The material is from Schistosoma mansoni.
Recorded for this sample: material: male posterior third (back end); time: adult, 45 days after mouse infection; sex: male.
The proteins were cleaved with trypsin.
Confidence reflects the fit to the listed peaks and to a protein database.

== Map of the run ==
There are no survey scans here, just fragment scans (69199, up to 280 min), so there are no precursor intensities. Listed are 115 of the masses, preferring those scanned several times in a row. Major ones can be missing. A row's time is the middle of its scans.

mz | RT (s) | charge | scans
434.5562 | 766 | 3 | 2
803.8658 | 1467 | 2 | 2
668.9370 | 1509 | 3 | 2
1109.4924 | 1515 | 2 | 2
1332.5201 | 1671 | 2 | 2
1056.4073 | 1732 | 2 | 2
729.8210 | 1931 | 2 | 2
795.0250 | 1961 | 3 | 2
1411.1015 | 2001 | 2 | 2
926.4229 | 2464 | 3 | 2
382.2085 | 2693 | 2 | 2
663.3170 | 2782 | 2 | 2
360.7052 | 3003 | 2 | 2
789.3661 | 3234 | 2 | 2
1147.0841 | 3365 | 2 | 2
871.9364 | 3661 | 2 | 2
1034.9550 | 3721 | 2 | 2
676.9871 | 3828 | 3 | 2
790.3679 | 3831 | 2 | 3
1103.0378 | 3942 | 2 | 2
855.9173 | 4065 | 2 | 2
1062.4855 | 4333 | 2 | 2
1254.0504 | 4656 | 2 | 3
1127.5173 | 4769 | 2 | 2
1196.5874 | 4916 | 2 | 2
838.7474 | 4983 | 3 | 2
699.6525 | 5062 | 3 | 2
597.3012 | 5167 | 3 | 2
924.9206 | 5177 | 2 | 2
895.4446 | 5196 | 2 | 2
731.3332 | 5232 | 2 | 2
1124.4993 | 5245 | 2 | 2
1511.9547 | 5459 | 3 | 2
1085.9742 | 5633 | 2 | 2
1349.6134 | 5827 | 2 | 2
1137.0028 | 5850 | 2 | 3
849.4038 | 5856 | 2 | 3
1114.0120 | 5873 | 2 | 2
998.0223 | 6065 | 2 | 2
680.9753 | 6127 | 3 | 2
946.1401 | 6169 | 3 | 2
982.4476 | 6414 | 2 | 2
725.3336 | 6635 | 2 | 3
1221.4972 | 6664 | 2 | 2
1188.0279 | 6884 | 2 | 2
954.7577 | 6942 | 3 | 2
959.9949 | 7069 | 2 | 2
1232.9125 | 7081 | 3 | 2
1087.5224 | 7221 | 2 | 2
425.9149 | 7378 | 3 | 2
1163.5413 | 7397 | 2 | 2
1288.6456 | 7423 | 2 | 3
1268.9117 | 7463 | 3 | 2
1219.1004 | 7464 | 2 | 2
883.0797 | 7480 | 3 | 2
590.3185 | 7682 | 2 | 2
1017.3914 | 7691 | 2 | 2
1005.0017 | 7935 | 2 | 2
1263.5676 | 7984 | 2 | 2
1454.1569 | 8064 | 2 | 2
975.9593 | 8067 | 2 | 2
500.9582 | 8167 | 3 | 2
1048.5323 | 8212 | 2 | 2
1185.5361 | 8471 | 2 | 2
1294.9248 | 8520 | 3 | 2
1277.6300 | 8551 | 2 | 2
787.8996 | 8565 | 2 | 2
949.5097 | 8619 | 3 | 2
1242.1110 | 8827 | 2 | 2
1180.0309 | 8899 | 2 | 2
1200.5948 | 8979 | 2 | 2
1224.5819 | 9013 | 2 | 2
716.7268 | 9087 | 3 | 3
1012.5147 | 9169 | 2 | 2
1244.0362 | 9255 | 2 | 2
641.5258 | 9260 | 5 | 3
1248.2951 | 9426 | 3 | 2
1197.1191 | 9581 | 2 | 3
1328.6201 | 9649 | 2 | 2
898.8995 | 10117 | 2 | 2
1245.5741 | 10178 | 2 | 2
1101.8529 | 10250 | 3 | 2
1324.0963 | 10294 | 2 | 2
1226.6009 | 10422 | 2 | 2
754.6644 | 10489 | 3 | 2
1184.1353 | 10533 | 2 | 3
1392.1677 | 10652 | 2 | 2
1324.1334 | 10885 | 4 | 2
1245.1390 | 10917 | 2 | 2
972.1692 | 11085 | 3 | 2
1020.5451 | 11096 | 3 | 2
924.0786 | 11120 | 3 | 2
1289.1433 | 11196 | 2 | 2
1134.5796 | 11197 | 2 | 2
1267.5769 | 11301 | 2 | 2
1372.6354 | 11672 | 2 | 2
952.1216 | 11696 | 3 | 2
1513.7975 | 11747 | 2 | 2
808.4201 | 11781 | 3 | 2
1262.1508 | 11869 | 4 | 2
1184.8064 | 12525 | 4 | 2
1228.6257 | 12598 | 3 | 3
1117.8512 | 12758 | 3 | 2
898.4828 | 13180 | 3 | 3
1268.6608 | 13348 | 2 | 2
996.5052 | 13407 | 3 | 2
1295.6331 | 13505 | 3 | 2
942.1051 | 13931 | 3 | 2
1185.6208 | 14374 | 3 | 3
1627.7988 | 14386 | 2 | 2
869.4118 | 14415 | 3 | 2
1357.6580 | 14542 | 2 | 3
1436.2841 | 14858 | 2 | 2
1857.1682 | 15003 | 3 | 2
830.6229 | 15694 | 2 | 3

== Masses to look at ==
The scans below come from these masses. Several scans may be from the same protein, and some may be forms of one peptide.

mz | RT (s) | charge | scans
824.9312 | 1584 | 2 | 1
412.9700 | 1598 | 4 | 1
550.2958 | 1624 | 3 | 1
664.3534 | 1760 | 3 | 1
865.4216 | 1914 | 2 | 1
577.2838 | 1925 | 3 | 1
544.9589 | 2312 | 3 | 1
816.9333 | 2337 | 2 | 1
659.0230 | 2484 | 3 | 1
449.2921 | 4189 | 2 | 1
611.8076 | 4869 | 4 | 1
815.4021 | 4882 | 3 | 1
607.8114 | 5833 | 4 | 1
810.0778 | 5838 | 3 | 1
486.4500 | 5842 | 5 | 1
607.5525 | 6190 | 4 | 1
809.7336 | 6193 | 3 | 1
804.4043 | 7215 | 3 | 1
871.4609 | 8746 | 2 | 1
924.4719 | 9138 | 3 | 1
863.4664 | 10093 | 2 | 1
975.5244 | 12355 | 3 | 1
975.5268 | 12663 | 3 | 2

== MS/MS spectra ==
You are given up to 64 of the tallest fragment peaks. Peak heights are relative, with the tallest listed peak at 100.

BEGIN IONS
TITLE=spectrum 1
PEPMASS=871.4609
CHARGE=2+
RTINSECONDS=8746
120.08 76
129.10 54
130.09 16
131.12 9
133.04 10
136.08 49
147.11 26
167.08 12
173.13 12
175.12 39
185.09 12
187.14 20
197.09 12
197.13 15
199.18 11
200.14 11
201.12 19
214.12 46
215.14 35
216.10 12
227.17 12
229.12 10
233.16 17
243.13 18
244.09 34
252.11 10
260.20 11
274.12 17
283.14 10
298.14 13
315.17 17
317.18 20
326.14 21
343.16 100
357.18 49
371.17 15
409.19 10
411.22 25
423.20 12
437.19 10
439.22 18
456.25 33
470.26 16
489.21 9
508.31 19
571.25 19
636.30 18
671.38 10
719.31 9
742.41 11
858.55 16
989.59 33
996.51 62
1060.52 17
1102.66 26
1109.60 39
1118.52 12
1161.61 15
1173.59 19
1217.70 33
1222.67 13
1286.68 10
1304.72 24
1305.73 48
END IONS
Best match: VNELIIGGGM(+15.99)AYTFLK
ID confidence: 0.99
Next best: none found
Source protein: Phosphoglycerate kinase (PGK, P41759)
Peaks accounted for: 343.16 -> b3, 120.08 -> imm. F, 996.51 -> y10-CH4SO, 129.10 -> y1-H2O, 357.18 -> internal NEL, 136.08 -> imm. Y, 214.12 -> b2, 1109.60 -> y11-CH4SO, 456.25 -> b4, 147.11 -> y1, 326.14 -> b3-NH3, 508.31 -> y4, 1173.59 -> y11, 439.22 -> b4-NH3, 1060.52 -> y10, 315.17 -> a3, 470.26 -> internal NELI, 130.09 -> y1-NH3, 197.09 -> b2-NH3, 742.41 -> y6, 260.20 -> y2, 1286.68 -> y12, 671.38 -> y5

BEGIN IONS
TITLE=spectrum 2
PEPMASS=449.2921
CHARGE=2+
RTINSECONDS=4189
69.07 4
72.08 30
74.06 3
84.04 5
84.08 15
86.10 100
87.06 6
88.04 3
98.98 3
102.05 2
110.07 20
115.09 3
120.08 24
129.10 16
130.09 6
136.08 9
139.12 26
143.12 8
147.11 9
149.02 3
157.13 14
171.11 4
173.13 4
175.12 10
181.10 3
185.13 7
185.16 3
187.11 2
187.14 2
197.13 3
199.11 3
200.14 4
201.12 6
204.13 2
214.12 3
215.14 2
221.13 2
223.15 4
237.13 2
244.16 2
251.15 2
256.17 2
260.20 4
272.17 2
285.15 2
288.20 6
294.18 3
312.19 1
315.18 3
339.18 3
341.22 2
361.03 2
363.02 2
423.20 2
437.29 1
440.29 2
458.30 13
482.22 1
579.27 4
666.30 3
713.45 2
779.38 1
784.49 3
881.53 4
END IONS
Best match: IAAAIPTIK
ID confidence: 0.99
Next best: none found
Source protein: Phosphoglycerate kinase (PGK, P41759)
Peaks accounted for: 86.10 -> imm. L/I, 129.10 -> y1-H2O, 84.08 -> imm. K-NH3, 157.13 -> a2, 458.30 -> y4, 147.11 -> y1, 185.13 -> b2, 130.09 -> y1-NH3, 260.20 -> y2, 784.49 -> y8, 74.06 -> imm. T, 294.18 -> internal IPT-H2O, 214.12 -> internal AAA, 440.29 -> b5, 713.45 -> y7, 256.17 -> b3, 312.19 -> internal IPT
Probably mixed in: NMSVHLSPC(+57.02)FR (3+), giving 175.12 -> y1, 482.22 -> y3, 579.27 -> y4, 666.30 -> y5, 779.38 -> y6

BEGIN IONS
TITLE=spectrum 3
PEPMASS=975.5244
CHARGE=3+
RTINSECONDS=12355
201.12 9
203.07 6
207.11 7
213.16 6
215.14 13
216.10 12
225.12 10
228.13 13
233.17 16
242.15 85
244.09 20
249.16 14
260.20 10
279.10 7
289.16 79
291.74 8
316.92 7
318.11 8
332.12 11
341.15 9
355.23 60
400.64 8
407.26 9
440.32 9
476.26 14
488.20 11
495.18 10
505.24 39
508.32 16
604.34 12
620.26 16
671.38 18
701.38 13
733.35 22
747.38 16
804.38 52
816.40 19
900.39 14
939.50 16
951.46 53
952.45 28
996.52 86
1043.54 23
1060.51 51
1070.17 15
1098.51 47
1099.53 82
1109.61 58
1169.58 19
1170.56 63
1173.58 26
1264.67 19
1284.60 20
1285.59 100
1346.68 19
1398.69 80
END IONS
Relative to scan 1, this peptide measures about 1182.64 Da heavier. Recurring here: that scan's y2, y4, y5, y10 and y11.
Best match: IQLINNMLDKVNELIIGGGM(+15.99)AYTFLK
ID confidence: 0.90
Next best: none found
Source protein: Phosphoglycerate kinase (PGK, P41759)
Peaks accounted for: 996.52 -> y10-CH4SO, 242.15 -> b2, 355.23 -> b3, 1060.51 -> y10, 1173.58 -> y11, 671.38 -> y5, 508.32 -> y4, 260.20 -> y2, 225.12 -> b2-NH3, 407.26 -> y3

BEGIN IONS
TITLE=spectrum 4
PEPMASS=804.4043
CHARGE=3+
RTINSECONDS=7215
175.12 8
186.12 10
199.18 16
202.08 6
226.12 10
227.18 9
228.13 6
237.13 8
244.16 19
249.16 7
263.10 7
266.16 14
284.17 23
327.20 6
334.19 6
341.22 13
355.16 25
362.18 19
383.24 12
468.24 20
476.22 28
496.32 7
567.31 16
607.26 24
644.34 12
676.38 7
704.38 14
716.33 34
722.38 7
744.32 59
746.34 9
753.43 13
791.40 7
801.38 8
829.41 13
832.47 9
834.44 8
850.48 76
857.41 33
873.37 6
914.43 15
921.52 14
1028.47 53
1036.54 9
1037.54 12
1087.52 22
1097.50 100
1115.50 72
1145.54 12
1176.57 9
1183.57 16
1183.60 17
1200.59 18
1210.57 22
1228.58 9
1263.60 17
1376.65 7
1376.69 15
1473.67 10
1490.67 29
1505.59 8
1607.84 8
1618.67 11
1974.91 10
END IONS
Best match: (-17.03)-QIHNMHIGNSLFDAPGAEIVHK
ID confidence: 0.99
Next best: none found
Source protein: Phosphoglycerate kinase (PGK, P41759)
Peaks accounted for: 1097.50 -> b10-H2O, 850.48 -> y8, 1115.50 -> b10, 744.32 -> b6, 1028.47 -> b9, 716.33 -> a6, 857.41 -> b7, 1490.67 -> b13, 476.22 -> b4, 355.16 -> internal PGAE, 607.26 -> b5, 284.17 -> y2, 1210.57 -> b11-H2O, 468.24 -> internal PGAEI, 362.18 -> b3, 1200.59 -> a11, 1183.60 -> y11, 567.31 -> internal PGAEIV, 914.43 -> b8, 921.52 -> y9, 266.16 -> y2-H2O, 753.43 -> y7, 829.41 -> a7, 383.24 -> y3, 226.12 -> internal APG, 1473.67 -> b13-NH3, 832.47 -> y8-H2O, 1228.58 -> b11, 1036.54 -> y10, 237.13 -> internal VH, 834.44 -> y16(2+), 496.32 -> y4, 263.10 -> internal FD, 334.19 -> a3, 202.08 -> internal NS

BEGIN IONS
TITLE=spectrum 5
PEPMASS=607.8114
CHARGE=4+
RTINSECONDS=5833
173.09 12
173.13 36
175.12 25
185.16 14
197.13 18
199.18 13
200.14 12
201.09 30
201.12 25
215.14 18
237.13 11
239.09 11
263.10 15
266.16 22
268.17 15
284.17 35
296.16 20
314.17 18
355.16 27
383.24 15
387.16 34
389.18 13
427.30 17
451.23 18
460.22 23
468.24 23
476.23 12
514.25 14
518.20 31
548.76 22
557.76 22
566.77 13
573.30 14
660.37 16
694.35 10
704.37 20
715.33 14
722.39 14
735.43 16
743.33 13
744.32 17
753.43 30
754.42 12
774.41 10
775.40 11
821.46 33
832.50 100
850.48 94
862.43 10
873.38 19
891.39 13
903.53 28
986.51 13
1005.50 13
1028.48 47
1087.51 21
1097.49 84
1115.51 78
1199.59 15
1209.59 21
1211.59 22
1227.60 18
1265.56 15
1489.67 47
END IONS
Relative to scan 4, the neutral mass is about 17.03 Da heavier. Recurring here: that scan's y2, y3, y7 and y8.
Best match: QIHNMHIGNSLFDAPGAEIVHK
ID confidence: 0.60
Next best: none found
Source protein: Phosphoglycerate kinase (PGK, P41759), if the peptide is right
Peaks accounted for: 850.48 -> y8, 1115.51 -> b10-NH3, 1028.48 -> b9-NH3, 284.17 -> y2, 753.43 -> y7, 355.16 -> internal PGAE, 468.24 -> internal PGAEI, 266.16 -> y2-H2O, 557.76 -> b10-H2O(2+), 296.16 -> internal AEI-H2O, 1227.60 -> b11-H2O, 314.17 -> internal AEI, 744.32 -> b6-NH3, 383.24 -> y3, 514.25 -> b9-H2O(2+), 743.33 -> b6-H2O, 566.77 -> b10(2+), 476.23 -> b4-NH3

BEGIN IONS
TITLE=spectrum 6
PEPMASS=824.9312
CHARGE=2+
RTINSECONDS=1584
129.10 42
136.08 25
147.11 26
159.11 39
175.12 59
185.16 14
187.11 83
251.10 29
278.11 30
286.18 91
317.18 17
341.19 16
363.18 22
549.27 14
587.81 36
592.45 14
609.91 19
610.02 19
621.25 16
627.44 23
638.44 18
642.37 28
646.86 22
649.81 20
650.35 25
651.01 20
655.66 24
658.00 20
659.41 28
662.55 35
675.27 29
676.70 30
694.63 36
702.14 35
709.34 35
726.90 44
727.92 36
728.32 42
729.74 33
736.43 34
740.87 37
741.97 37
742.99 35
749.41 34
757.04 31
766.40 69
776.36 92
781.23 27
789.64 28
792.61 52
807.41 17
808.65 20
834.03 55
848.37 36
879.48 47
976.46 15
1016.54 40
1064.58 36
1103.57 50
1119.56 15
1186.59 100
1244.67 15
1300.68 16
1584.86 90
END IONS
Best match: SVVLM(+15.99)SHLGRPDGHK
ID confidence: 0.99
Next best: none found
Source protein: Phosphoglycerate kinase (PGK, P41759)
Peaks accounted for: 286.18 -> b3, 187.11 -> b2, 766.40 -> y7, 1103.57 -> y10, 879.48 -> y8, 129.10 -> y1-H2O, 1016.54 -> y9, 159.11 -> a2, 147.11 -> y1, 341.19 -> y3, 1244.67 -> b12-CH4SO

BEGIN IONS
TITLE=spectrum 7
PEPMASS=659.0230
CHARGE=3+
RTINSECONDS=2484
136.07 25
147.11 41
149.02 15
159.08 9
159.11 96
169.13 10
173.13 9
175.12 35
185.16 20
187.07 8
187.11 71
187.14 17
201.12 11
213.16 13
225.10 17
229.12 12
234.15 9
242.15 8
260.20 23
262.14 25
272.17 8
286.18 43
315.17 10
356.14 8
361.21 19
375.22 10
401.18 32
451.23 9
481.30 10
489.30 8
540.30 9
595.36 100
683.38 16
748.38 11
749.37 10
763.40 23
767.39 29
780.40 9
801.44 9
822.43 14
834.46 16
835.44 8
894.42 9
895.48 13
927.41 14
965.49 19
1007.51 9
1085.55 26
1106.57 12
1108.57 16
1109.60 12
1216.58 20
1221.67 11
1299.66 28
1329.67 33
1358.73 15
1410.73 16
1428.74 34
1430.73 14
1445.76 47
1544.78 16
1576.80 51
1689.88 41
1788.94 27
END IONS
Relative to scan 6, the neutral mass is about 326.20 Da heavier. The peaks in common include that scan's b2, b3 and y1.
Best match: SVVLMSHLGRPDGHKVDK
ID confidence: 0.99
Next best: none found
Source protein: Phosphoglycerate kinase (PGK, P41759)
Peaks accounted for: 159.11 -> a2, 187.11 -> b2, 1576.80 -> y14, 1445.76 -> y13, 286.18 -> b3, 147.11 -> y1, 1689.88 -> y15, 1428.74 -> y13-NH3, 1788.94 -> y16, 262.14 -> y2, 185.16 -> internal VL-CO, 361.21 -> y3, 225.10 -> internal SH, 683.38 -> y6, 1108.57 -> y10, 1358.73 -> y12, 213.16 -> internal VL, 895.48 -> y8, 1221.67 -> y11, 780.40 -> y7-H2O, 356.14 -> internal MSH, 489.30 -> y4

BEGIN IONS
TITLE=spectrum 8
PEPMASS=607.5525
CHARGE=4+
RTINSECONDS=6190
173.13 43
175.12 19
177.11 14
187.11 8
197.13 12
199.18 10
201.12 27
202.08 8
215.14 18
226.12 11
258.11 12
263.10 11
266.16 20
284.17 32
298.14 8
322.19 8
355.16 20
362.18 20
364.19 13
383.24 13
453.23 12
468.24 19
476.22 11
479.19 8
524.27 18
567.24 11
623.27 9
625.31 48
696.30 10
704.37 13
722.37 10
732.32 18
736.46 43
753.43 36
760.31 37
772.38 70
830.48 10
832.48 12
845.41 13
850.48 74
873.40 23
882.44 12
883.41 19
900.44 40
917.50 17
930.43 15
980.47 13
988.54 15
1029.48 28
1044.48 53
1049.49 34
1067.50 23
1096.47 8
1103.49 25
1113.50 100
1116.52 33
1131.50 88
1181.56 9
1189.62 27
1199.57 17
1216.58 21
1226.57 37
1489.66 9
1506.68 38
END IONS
Relative to scan 4, this peptide measures about 15.99 Da heavier. Recurring here: scan 4's b3, b4, y2, y3, y7 and y8. Moved by the same mass: scan 4's b5 to 623.27, b6 to 760.31, b7 to 873.40, b8 to 930.43, b9 to 1044.48.
Best match: (-17.03)-QIHNM(+15.99)HIGNSLFDAPGAEIVHK
ID confidence: 0.99
Next best: none found
Source protein: Phosphoglycerate kinase (PGK, P41759)
Peaks accounted for: 1113.50 -> b10-H2O, 1131.50 -> b10, 850.48 -> y8, 1044.48 -> b9, 173.13 -> internal SL-CO, 1506.68 -> b13, 1226.57 -> b11-H2O, 760.31 -> b6, 753.43 -> y7, 284.17 -> y2, 201.12 -> internal SL, 873.40 -> b7, 1067.50 -> b10-CH4SO, 355.16 -> internal PGAE, 362.18 -> b3, 266.16 -> y2-H2O, 468.24 -> internal PGAEI, 930.43 -> b8, 845.41 -> a7, 980.47 -> b9-CH4SO, 383.24 -> y3, 832.48 -> y8-H2O, 258.11 -> internal GAE, 197.13 -> a2, 263.10 -> internal FD, 476.22 -> b4, 226.12 -> internal APG, 1489.66 -> b13-NH3, 623.27 -> b5, 202.08 -> internal NS

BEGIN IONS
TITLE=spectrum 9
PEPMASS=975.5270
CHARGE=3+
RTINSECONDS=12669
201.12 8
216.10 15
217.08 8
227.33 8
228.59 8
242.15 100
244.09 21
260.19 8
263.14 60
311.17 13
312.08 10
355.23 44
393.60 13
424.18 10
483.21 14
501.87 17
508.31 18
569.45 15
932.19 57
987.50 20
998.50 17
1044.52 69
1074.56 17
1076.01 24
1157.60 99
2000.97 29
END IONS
The same precursor as scan 3, but 5 min later. A modification may sit on another residue here, which would move the fragments between the two sites. Shared peaks include scan 3's b2, b3, y2 and y4.
Best match: IQLINNM(+15.99)LDKVNELIIGGGMAYTFLK
ID confidence: 0.90
Next best: none found
Source protein: Phosphoglycerate kinase (PGK, P41759)
Peaks accounted for: 242.15 -> b2, 1157.60 -> y11, 1044.52 -> y10, 355.23 -> b3, 244.09 -> internal NE, 987.50 -> y9, 508.31 -> y4, 216.10 -> internal NE-CO, 260.19 -> y2

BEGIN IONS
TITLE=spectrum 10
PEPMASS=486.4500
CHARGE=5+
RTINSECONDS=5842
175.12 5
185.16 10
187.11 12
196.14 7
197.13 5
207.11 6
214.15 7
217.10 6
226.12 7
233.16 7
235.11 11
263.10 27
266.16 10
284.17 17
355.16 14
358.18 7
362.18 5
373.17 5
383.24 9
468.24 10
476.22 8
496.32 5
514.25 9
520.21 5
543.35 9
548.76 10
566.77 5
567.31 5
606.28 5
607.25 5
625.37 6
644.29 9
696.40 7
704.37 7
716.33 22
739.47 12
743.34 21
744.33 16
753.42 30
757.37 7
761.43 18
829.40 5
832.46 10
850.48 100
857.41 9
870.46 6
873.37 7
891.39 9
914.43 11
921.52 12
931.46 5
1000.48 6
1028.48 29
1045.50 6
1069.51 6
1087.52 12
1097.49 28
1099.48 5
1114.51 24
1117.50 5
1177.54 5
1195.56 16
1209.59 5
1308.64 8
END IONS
Against scan 4, the neutral mass is about 17.02 Da heavier. Shared peaks include scan 4's y2, y3, y4, y7, y8 and y9. Shifted by that mass: that scan's b8 to 931.46, b9 to 1045.50.
Best match: QIHNMHIGNSLFDAPGAEIVHK
ID confidence: 0.99
Next best: none found
Source protein: Phosphoglycerate kinase (PGK, P41759)
Peaks accounted for: 850.48 -> y8, 753.42 -> y7, 1028.48 -> b9-NH3, 263.10 -> internal FD, 1114.51 -> b10-H2O, 743.34 -> b6-H2O, 284.17 -> y2, 744.33 -> b6-NH3, 355.16 -> internal PGAE, 921.52 -> y9, 235.11 -> internal FD-CO, 914.43 -> b8-NH3, 266.16 -> y2-H2O, 468.24 -> internal PGAEI, 832.46 -> y8-H2O, 514.25 -> b9-H2O(2+), 857.41 -> b7-NH3, 383.24 -> y3, 476.22 -> b4-NH3, 214.15 -> a2, 696.40 -> y6, 226.12 -> internal APG, 625.37 -> y5, 1045.50 -> b9, 362.18 -> b3-NH3, 496.32 -> y4, 566.77 -> b10(2+), 606.28 -> b5-H2O, 520.21 -> internal HNMH, 829.40 -> b15-H2O(2+), 931.46 -> b8

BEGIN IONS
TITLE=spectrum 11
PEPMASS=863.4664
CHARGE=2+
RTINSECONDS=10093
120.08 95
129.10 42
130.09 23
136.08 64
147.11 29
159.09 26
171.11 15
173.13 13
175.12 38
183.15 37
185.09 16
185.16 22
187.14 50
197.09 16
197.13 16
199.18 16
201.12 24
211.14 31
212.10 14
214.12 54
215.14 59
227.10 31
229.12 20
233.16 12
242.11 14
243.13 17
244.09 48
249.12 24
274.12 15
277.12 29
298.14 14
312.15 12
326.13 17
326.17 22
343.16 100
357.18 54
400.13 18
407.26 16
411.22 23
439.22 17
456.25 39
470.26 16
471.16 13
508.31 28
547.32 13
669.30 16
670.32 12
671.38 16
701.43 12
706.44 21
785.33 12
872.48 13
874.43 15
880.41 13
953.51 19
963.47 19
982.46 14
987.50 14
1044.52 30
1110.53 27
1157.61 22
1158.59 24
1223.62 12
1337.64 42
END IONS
Against scan 1, this peptide measures about 15.99 Da lighter. Recurring here: scan 1's b2, b3, b4, y1, y4 and y5. Moved by the same mass: that scan's y10 to 1044.52, y11 to 1157.61.
Best match: VNELIIGGGMAYTFLK
ID confidence: 0.99
Next best: none found
Source protein: Phosphoglycerate kinase (PGK, P41759)
Peaks accounted for: 343.16 -> b3, 120.08 -> imm. F, 136.08 -> imm. Y, 214.12 -> b2, 357.18 -> internal NEL, 129.10 -> y1-H2O, 456.25 -> b4, 1044.52 -> y10, 147.11 -> y1, 508.31 -> y4, 130.09 -> y1-NH3, 1157.61 -> y11, 439.22 -> b4-NH3, 326.13 -> b3-NH3, 671.38 -> y5, 470.26 -> internal NELI, 197.09 -> b2-NH3, 407.26 -> y3, 987.50 -> y9

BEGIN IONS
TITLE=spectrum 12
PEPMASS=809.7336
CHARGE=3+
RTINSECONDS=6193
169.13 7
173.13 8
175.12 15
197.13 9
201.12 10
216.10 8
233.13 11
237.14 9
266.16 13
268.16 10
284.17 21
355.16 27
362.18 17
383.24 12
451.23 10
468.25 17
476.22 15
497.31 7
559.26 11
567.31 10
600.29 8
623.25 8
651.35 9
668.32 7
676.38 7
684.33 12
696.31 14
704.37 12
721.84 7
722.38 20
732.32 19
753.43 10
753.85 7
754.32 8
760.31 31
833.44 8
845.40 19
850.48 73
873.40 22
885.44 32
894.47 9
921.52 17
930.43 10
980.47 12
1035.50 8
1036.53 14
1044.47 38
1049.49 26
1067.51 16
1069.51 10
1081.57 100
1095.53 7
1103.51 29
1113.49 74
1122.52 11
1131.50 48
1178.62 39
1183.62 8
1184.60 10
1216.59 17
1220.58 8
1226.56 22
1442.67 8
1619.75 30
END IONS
Same neutral mass as scan 8, in a different charge state and at about the same time. Shared peaks include scan 8's b7, b8, b9, b10, y2, y3, y7 and y8.
Best match: (-17.03)-QIHNM(+15.99)HIGNSLFDAPGAEIVHK
ID confidence: 0.99
Next best: none found
Source protein: Phosphoglycerate kinase (PGK, P41759)
Peaks accounted for: 1113.49 -> b10-H2O, 850.48 -> y8, 1131.50 -> b10, 1044.47 -> b9, 760.31 -> b6, 355.16 -> internal PGAE, 873.40 -> b7, 1226.56 -> b11-H2O, 284.17 -> y2, 732.32 -> a6, 845.40 -> a7, 468.25 -> internal PGAEI, 362.18 -> b3, 921.52 -> y9, 1067.51 -> b10-CH4SO, 476.22 -> b4, 1036.53 -> y10, 266.16 -> y2-H2O, 383.24 -> y3, 980.47 -> b9-CH4SO, 559.26 -> b5-CH4SO, 930.43 -> b8, 201.12 -> internal SL, 567.31 -> internal PGAEIV, 753.43 -> y7, 894.47 -> y17-NH3(2+), 197.13 -> a2, 237.14 -> internal VH, 1183.62 -> y11, 833.44 -> y8-NH3, 173.13 -> internal SL-CO, 623.25 -> b5, 1442.67 -> b13-CH4SO, 753.85 -> b13(2+)

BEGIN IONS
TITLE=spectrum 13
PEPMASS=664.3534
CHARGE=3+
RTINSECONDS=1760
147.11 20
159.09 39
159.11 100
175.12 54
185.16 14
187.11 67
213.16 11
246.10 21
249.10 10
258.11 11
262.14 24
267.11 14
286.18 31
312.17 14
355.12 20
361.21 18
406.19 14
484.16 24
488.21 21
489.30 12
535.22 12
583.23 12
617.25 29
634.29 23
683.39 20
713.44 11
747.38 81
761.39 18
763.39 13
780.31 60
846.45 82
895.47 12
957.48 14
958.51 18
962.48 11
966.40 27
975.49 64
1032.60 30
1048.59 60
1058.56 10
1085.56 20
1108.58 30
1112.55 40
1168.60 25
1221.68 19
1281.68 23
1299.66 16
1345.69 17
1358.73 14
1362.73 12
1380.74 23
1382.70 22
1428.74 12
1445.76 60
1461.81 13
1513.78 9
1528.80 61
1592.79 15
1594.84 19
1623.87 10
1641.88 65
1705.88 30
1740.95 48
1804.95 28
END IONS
Compared with scan 7, this peptide measures about 15.99 Da heavier. The peaks in common include that scan's y3, y4, y6, y8, y10, y11, y12 and y13. Moved by the same mass: scan 7's y14 to 1592.79, y15 to 1705.88, y16 to 1804.95.
Best match: SVVLM(+15.99)SHLGRPDGHKVDK
ID confidence: 0.99
Next best: none found
Source protein: Phosphoglycerate kinase (PGK, P41759)
Peaks accounted for: 159.11 -> a2, 187.11 -> b2, 1641.88 -> y15-CH4SO, 1528.80 -> y14-CH4SO, 1445.76 -> y13, 1740.95 -> y16-CH4SO, 286.18 -> b3, 1108.58 -> y10, 1705.88 -> y15, 1032.60 -> b10-CH4SO, 1804.95 -> y16, 262.14 -> y2, 147.11 -> y1, 683.39 -> y6, 1221.68 -> y11, 361.21 -> y3, 1592.79 -> y14, 1358.73 -> y12, 1428.74 -> y13-NH3, 895.47 -> y8, 489.30 -> y4
Probably mixed in: GC(+57.02)HEVLVEAC(+57.02)R (2+), giving 175.12 -> y1, 355.12 -> b3, 406.19 -> y3, 484.16 -> b4, 583.23 -> b5, 634.29 -> y5, 747.38 -> y6, 846.45 -> y7, 975.49 -> y8, 1112.55 -> y9

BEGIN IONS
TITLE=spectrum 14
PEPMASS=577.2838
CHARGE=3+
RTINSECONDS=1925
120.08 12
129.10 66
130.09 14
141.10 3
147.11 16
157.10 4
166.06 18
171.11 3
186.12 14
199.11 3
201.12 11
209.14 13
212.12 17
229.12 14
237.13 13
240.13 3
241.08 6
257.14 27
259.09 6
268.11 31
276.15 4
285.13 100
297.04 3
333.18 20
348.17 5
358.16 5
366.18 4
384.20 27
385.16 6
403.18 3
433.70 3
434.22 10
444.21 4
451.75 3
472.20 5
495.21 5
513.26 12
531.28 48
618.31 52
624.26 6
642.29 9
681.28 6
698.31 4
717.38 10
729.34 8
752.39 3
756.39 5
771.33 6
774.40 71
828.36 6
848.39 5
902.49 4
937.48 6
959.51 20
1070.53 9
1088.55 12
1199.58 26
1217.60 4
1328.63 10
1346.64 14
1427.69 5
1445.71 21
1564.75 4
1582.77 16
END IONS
Best match: FHVEEEGKGVSPTGEK
ID confidence: 0.99
Next best: none found
Source protein: Phosphoglycerate kinase (PGK, P41759)
Peaks accounted for: 285.13 -> b2, 774.40 -> y8, 129.10 -> y1-H2O, 618.31 -> y6, 531.28 -> y5, 257.14 -> a2, 384.20 -> b3, 1445.71 -> y14, 959.51 -> y10, 333.18 -> y3, 1582.77 -> y15, 147.11 -> y1, 186.12 -> internal GK, 1346.64 -> y13, 229.12 -> internal VE, 130.09 -> y1-NH3, 209.14 -> internal HV-CO, 237.13 -> internal HV, 120.08 -> imm. F, 1088.55 -> y11, 201.12 -> internal VE-CO, 717.38 -> y7, 434.22 -> y4, 1328.63 -> y13-H2O, 642.29 -> b5, 241.08 -> internal EE-H2O, 771.33 -> b6, 259.09 -> internal EE, 756.39 -> y8-H2O, 348.17 -> internal HVE-H2O, 358.16 -> internal VEE, 1427.69 -> y14-H2O, 157.10 -> internal GV, 1564.75 -> y15-H2O, 444.21 -> internal EEGK, 902.49 -> y9, 1217.60 -> y12, 366.18 -> internal HVE, 276.15 -> y2, 451.75 -> y9(2+), 199.11 -> internal PT, 171.11 -> internal PT-CO

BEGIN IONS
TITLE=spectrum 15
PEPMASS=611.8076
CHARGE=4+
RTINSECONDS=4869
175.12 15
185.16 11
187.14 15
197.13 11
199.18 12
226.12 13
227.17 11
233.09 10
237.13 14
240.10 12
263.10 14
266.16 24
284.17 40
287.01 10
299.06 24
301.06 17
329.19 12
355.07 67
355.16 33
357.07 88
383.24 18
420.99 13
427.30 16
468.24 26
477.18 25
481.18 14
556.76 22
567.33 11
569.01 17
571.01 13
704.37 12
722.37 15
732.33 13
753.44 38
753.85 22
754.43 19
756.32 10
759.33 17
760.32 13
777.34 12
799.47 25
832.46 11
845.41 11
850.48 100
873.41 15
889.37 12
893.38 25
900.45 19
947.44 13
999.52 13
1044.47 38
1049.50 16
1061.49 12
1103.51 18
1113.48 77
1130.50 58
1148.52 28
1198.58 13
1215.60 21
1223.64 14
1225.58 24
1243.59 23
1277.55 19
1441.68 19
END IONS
Relative to scan 10, this peptide measures about 15.99 Da heavier. Recurring here: scan 10's y2, y3, y7 and y8. Shifted by that mass: scan 10's b8 to 947.44, b9 to 1061.49.
Best match: QIHNM(+15.99)HIGNSLFDAPGAEIVHK
ID confidence: 0.90
Next best: none found
Source protein: Phosphoglycerate kinase (PGK, P41759)
Peaks accounted for: 850.48 -> y8, 1130.50 -> b10-H2O, 284.17 -> y2, 1044.47 -> b9-NH3, 753.44 -> y7, 355.16 -> internal PGAE, 1148.52 -> b10, 468.24 -> internal PGAEI, 266.16 -> y2-H2O, 1243.59 -> b11-H2O, 753.85 -> b13-NH3(2+), 383.24 -> y3, 759.33 -> b6-H2O, 873.41 -> b7-NH3, 760.32 -> b6-NH3, 947.44 -> b8, 226.12 -> internal APG, 777.34 -> b6, 1061.49 -> b9, 832.46 -> y8-H2O

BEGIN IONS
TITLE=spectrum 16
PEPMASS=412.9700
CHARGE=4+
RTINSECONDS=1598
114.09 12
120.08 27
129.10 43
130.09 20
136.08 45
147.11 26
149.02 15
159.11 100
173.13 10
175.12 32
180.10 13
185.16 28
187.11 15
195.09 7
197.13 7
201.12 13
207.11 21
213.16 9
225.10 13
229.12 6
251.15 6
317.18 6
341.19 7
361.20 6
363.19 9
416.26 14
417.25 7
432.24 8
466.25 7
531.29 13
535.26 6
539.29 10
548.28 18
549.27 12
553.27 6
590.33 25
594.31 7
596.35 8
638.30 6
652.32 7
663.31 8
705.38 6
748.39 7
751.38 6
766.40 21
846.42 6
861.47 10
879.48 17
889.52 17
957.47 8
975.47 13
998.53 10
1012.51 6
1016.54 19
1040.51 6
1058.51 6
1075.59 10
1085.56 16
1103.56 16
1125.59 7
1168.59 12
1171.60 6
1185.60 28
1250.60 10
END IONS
Same neutral mass as scan 6, in a different charge state and at about the same time. Recurring here: scan 6's b2, y1, y3, y7, y8, y9 and y10.
Best match: SVVLM(+15.99)SHLGRPDGHK
ID confidence: 0.99
Next best: none found
Source protein: Phosphoglycerate kinase (PGK, P41759)
Peaks accounted for: 159.11 -> a2, 129.10 -> y1-H2O, 147.11 -> y1, 766.40 -> y7, 130.09 -> y1-NH3, 1016.54 -> y9, 879.48 -> y8, 1085.56 -> y10-H2O, 1103.56 -> y10, 187.11 -> b2, 998.53 -> y9-H2O, 1250.60 -> y11, 861.47 -> y8-H2O, 341.19 -> y3, 748.39 -> y7-H2O, 553.27 -> y5, 535.26 -> y5-H2O

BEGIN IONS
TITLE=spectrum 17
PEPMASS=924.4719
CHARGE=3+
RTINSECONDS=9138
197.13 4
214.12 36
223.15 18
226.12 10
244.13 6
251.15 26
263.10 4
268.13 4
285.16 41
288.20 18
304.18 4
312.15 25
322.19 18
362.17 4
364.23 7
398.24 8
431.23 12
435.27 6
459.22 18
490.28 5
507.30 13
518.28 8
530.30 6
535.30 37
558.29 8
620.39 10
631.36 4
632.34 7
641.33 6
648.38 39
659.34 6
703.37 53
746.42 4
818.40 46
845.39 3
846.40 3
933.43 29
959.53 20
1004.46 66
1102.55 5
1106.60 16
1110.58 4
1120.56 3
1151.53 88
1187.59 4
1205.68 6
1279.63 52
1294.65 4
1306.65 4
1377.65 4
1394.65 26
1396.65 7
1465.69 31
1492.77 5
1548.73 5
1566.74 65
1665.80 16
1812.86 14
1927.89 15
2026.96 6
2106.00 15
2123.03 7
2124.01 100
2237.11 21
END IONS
Best match: NVAIHLPVDFVTADKFADDANTEIR
ID confidence: 0.99
Next best: none found
Source protein: Phosphoglycerate kinase (PGK, P41759)
Peaks accounted for: 2124.01 -> y19, 1151.53 -> y10, 1004.46 -> y9, 1566.74 -> y14, 703.37 -> y6, 1279.63 -> y11, 818.40 -> y7, 285.16 -> b3, 648.38 -> b6, 535.30 -> b5, 214.12 -> b2, 1465.69 -> y13, 933.43 -> y8, 1394.65 -> y12, 251.15 -> internal IH, 312.15 -> internal PVD, 2237.11 -> y20, 959.53 -> b9, 459.22 -> internal PVDF, 223.15 -> internal IH-CO, 322.19 -> internal AIH, 288.20 -> y2, 1106.60 -> b10, 1665.80 -> y15, 1927.89 -> y17, 2106.00 -> y19-H2O, 1812.86 -> y16, 507.30 -> a5, 620.39 -> a6, 398.24 -> b4, 558.29 -> internal PVDFV, 518.28 -> b5-NH3, 364.23 -> internal IHL, 632.34 -> y5, 2123.03 -> b20-NH3, 435.27 -> internal AIHL, 244.13 -> internal DK, 2026.96 -> y18, 659.34 -> internal PVDFVT, 1205.68 -> b11, 1492.77 -> b14, 1548.73 -> y14-H2O, 268.13 -> b3-NH3, 1187.59 -> y21(2+), 263.10 -> internal DF, 197.13 -> internal PV, 631.36 -> b6-NH3, 362.17 -> internal VDF

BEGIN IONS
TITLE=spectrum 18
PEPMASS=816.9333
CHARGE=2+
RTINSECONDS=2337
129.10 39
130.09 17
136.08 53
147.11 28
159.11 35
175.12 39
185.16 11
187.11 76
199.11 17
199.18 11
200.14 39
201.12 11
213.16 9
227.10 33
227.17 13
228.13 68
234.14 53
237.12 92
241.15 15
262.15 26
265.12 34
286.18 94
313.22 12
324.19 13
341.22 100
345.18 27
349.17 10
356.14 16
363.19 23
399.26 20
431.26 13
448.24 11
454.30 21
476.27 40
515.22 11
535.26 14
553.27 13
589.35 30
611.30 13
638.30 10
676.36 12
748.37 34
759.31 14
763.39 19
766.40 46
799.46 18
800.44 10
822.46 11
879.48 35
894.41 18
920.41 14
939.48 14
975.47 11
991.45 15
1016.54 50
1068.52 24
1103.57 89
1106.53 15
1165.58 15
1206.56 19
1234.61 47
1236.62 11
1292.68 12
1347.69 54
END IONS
Relative to scan 6, this peptide measures about 16.00 Da lighter. Shared peaks include scan 6's b2, b3, y1, y7, y8, y9 and y10.
Best match: SVVLMSHLGRPDGHK
ID confidence: 0.99
Next best: none found
Source protein: Phosphoglycerate kinase (PGK, P41759)
Peaks accounted for: 286.18 -> b3, 1103.57 -> y10, 187.11 -> b2, 1347.69 -> y12, 1016.54 -> y9, 1234.61 -> y11, 766.40 -> y7, 129.10 -> y1-H2O, 879.48 -> y8, 159.11 -> a2, 147.11 -> y1, 399.26 -> b4, 130.09 -> y1-NH3, 535.26 -> y5-H2O, 553.27 -> y5, 1292.68 -> b12
Probably mixed in: TYYSQAGDHYVDSK (2+), giving 234.14 -> y2, 265.12 -> b2, 349.17 -> y3, 448.24 -> y4, 611.30 -> y5, 748.37 -> y6, 920.41 -> y8

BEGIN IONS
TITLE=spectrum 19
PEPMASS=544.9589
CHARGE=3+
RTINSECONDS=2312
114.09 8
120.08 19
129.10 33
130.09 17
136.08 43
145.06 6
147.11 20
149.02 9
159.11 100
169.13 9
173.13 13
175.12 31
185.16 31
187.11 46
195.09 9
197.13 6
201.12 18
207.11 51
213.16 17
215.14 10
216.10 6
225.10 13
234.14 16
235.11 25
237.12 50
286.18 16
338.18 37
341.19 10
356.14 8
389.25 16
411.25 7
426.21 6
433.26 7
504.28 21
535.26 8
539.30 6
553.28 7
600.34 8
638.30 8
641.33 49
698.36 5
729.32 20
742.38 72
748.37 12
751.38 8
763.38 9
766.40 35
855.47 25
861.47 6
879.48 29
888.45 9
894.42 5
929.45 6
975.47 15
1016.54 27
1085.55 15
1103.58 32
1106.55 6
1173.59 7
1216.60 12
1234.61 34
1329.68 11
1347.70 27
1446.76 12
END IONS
Same neutral mass as scan 18, in a different charge state and at about the same time. Recurring here: scan 18's y1, y5, y7, y8, y9, y10, y11 and y12.
Best match: SVVLMSHLGRPDGHK
ID confidence: 0.99
Next best: none found
Source protein: Phosphoglycerate kinase (PGK, P41759)
Peaks accounted for: 159.11 -> a2, 187.11 -> b2, 338.18 -> internal SHL, 766.40 -> y7, 1234.61 -> y11, 129.10 -> y1-H2O, 1103.58 -> y10, 879.48 -> y8, 1347.70 -> y12, 1016.54 -> y9, 147.11 -> y1, 130.09 -> y1-NH3, 286.18 -> b3, 1085.55 -> y10-H2O, 1446.76 -> y13, 1216.60 -> y11-H2O, 748.37 -> y7-H2O, 1329.68 -> y12-H2O, 341.19 -> y3, 535.26 -> y5-H2O, 356.14 -> internal MSH, 553.28 -> y5, 426.21 -> internal GRPD, 861.47 -> y8-H2O

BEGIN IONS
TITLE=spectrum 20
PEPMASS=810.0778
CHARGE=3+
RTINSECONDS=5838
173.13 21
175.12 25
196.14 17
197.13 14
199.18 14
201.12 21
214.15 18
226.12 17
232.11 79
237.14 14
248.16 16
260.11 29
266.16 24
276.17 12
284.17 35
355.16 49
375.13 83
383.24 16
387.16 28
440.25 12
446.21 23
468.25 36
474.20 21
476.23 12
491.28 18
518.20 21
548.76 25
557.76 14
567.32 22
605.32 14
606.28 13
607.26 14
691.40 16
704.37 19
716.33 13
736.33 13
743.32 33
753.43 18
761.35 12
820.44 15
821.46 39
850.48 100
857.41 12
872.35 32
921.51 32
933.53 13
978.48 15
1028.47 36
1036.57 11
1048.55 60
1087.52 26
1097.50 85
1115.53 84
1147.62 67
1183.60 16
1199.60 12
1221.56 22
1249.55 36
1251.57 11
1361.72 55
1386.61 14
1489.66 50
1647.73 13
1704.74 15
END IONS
The same neutral mass as scan 10, at another charge and at about the same time. Shared peaks include that scan's y2, y3, y7, y8 and y9.
Best match: QIHNMHIGNSLFDAPGAEIVHK
ID confidence: 0.90
Next best: none found
Source protein: Phosphoglycerate kinase (PGK, P41759)
Peaks accounted for: 850.48 -> y8, 1028.47 -> b9-NH3, 284.17 -> y2, 921.51 -> y9, 266.16 -> y2-H2O, 753.43 -> y7, 214.15 -> a2, 1183.60 -> y11, 383.24 -> y3, 557.76 -> b10-H2O(2+), 607.26 -> b5-NH3, 606.28 -> b5-H2O, 476.23 -> b4-NH3, 857.41 -> b7-NH3, 761.35 -> b6
Probably mixed in: RDDMPQEYTLHFNGM(+15.99)ESLTK (3+), giving 248.16 -> y2, 387.16 -> b3, 518.20 -> b4, 872.35 -> b7, 1249.55 -> b10, 1386.61 -> b11, 1647.73 -> b13, 1704.74 -> b14

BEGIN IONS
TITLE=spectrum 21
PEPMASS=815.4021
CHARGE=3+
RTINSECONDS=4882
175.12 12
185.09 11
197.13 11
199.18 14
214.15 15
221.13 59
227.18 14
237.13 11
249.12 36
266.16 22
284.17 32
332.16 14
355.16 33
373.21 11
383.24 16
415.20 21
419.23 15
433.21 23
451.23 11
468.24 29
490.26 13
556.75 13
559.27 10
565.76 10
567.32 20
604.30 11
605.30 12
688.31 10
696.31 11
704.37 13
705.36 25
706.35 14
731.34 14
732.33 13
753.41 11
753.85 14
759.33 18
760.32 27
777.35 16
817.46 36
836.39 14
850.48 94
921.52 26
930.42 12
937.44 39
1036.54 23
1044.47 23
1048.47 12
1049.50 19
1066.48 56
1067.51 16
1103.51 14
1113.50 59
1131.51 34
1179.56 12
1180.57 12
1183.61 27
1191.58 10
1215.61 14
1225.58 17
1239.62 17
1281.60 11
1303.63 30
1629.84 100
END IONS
Same neutral mass as scan 15, in a different charge state and at about the same time. The peaks in common include that scan's b6, y2, y3 and y8.
Best match: QIHNM(+15.99)HIGNSLFDAPGAEIVHK
ID confidence: 0.90
Next best: none found
Source protein: Phosphoglycerate kinase (PGK, P41759)
Peaks accounted for: 850.48 -> y8, 1131.51 -> b10-NH3, 355.16 -> internal PGAE, 284.17 -> y2, 468.24 -> internal PGAEI, 760.32 -> b6-NH3, 1183.61 -> y11, 921.52 -> y9, 1044.47 -> b9-NH3, 1036.54 -> y10, 266.16 -> y2-H2O, 759.33 -> b6-H2O, 383.24 -> y3, 777.35 -> b6, 214.15 -> a2, 753.85 -> b13-NH3(2+), 930.42 -> b8-NH3, 565.76 -> b10-H2O(2+)
Probably mixed in: TFTTIETMTNANSAK (2+), giving 249.12 -> b2, 419.23 -> y4, 490.26 -> y5, 604.30 -> y6, 705.36 -> y7, 836.39 -> y8, 937.44 -> y9, 1066.48 -> y10, 1179.56 -> y11

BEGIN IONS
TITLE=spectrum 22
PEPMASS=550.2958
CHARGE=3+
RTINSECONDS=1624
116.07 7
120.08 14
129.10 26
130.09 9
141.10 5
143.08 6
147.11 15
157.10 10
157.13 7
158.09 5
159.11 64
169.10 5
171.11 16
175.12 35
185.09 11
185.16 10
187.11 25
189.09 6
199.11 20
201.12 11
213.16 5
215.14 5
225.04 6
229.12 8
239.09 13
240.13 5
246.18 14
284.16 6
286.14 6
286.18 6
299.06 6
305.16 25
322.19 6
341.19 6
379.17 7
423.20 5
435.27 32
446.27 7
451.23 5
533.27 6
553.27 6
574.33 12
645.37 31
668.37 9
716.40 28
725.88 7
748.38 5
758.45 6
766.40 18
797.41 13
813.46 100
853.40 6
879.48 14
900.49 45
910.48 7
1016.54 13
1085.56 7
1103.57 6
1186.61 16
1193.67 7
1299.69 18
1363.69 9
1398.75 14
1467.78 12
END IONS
Same neutral mass as scan 16, at another charge and at about the same time. Shared peaks include scan 16's b2, y1, y3, y5, y7, y8, y9 and y10.
Best match: SVVLM(+15.99)SHLGRPDGHK
ID confidence: 0.90
Next best: none found
Source protein: Phosphoglycerate kinase (PGK, P41759)
Peaks accounted for: 159.11 -> a2, 129.10 -> y1-H2O, 187.11 -> b2, 1299.69 -> y12-CH4SO, 766.40 -> y7, 1186.61 -> y11-CH4SO, 147.11 -> y1, 1398.75 -> y13-CH4SO, 879.48 -> y8, 1016.54 -> y9, 1363.69 -> y12, 130.09 -> y1-NH3, 1085.56 -> y10-H2O, 341.19 -> y3, 1103.57 -> y10, 553.27 -> y5, 286.18 -> b3, 169.10 -> b2-H2O, 748.38 -> y7-H2O
Probably mixed in: TPSPAAQSALR (2+), giving 175.12 -> y1, 199.11 -> b2, 446.27 -> y4, 574.33 -> y5, 645.37 -> y6, 716.40 -> y7, 813.46 -> y8, 900.49 -> y9

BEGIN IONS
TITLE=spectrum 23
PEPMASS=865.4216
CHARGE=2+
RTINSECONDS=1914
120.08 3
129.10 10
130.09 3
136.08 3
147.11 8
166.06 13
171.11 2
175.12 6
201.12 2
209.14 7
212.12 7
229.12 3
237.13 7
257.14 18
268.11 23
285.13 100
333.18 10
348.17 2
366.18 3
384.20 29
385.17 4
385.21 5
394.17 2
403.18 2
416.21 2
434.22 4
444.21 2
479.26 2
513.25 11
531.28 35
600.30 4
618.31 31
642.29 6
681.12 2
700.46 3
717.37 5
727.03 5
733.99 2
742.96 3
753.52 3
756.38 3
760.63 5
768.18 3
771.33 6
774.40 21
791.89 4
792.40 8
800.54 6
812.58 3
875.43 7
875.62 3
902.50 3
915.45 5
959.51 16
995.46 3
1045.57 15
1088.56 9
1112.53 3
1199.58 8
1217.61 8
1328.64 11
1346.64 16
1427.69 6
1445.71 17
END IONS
Same neutral mass as scan 14, in a different charge state and at about the same time. Recurring here: scan 14's y7, y8, y9, y10, y11, y12, y13 and y14.
Best match: FHVEEEGKGVSPTGEK
ID confidence: 0.99
Next best: none found
Source protein: Phosphoglycerate kinase (PGK, P41759)
Peaks accounted for: 285.13 -> b2, 531.28 -> y5, 618.31 -> y6, 384.20 -> b3, 774.40 -> y8, 257.14 -> a2, 1445.71 -> y14, 959.51 -> y10, 1346.64 -> y13, 513.25 -> b4, 1328.64 -> y13-H2O, 333.18 -> y3, 129.10 -> y1-H2O, 1088.56 -> y11, 1199.58 -> b11, 1217.61 -> y12, 792.40 -> y15(2+) iso1, 147.11 -> y1, 237.13 -> internal HV, 209.14 -> internal HV-CO, 1427.69 -> y14-H2O, 771.33 -> b6, 642.29 -> b5, 717.37 -> y7, 791.89 -> y15(2+), 434.22 -> y4, 385.17 -> internal PTGE, 902.50 -> y9, 229.12 -> internal VE, 130.09 -> y1-NH3, 1112.53 -> b10, 756.38 -> y8-H2O, 995.46 -> b9-H2O, 120.08 -> imm. F, 201.12 -> internal VE-CO, 416.21 -> y4-H2O, 444.21 -> internal EEGK

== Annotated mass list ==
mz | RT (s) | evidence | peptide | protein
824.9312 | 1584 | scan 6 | SVVLM(+15.99)SHLGRPDGHK | PGK
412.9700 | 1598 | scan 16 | SVVLM(+15.99)SHLGRPDGHK | PGK
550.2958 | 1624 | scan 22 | SVVLM(+15.99)SHLGRPDGHK | PGK
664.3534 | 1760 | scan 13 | SVVLM(+15.99)SHLGRPDGHKVDK | PGK
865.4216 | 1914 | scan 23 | FHVEEEGKGVSPTGEK | PGK
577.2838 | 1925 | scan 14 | FHVEEEGKGVSPTGEK | PGK
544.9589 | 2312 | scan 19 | SVVLMSHLGRPDGHK | PGK
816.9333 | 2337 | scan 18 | SVVLMSHLGRPDGHK | PGK
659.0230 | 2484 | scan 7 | SVVLMSHLGRPDGHKVDK | PGK
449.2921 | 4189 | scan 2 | IAAAIPTIK | PGK
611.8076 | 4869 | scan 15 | QIHNM(+15.99)HIGNSLFDAPGAEIVHK | PGK
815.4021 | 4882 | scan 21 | QIHNM(+15.99)HIGNSLFDAPGAEIVHK | PGK
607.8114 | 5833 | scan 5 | QIHNMHIGNSLFDAPGAEIVHK (uncertain) | PGK, if the peptide is right
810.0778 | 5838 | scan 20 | QIHNMHIGNSLFDAPGAEIVHK | PGK
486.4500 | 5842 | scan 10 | QIHNMHIGNSLFDAPGAEIVHK | PGK
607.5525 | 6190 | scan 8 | (-17.03)-QIHNM(+15.99)HIGNSLFDAPGAEIVHK | PGK
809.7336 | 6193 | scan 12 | (-17.03)-QIHNM(+15.99)HIGNSLFDAPGAEIVHK | PGK
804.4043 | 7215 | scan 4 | (-17.03)-QIHNMHIGNSLFDAPGAEIVHK | PGK
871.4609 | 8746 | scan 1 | VNELIIGGGM(+15.99)AYTFLK | PGK
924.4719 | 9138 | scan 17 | NVAIHLPVDFVTADKFADDANTEIR | PGK
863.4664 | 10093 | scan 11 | VNELIIGGGMAYTFLK | PGK
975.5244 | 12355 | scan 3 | IQLINNMLDKVNELIIGGGM(+15.99)AYTFLK | PGK
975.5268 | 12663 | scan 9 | IQLINNM(+15.99)LDKVNELIIGGGMAYTFLK | PGK

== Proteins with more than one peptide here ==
- Scans 1, 2, 3, 4, 6, 7, 8, 9, 10, 11, 12, 13, 14, 15, 16, 17, 18, 19, 20, 21, 22 and 23: 8 peptides of Phosphoglycerate kinase (PGK, P41759). These scans cover residues 39-47, 56-73, 122-137, 219-266 and 275-299 of its 416 residues. Scan 5 may belong here too.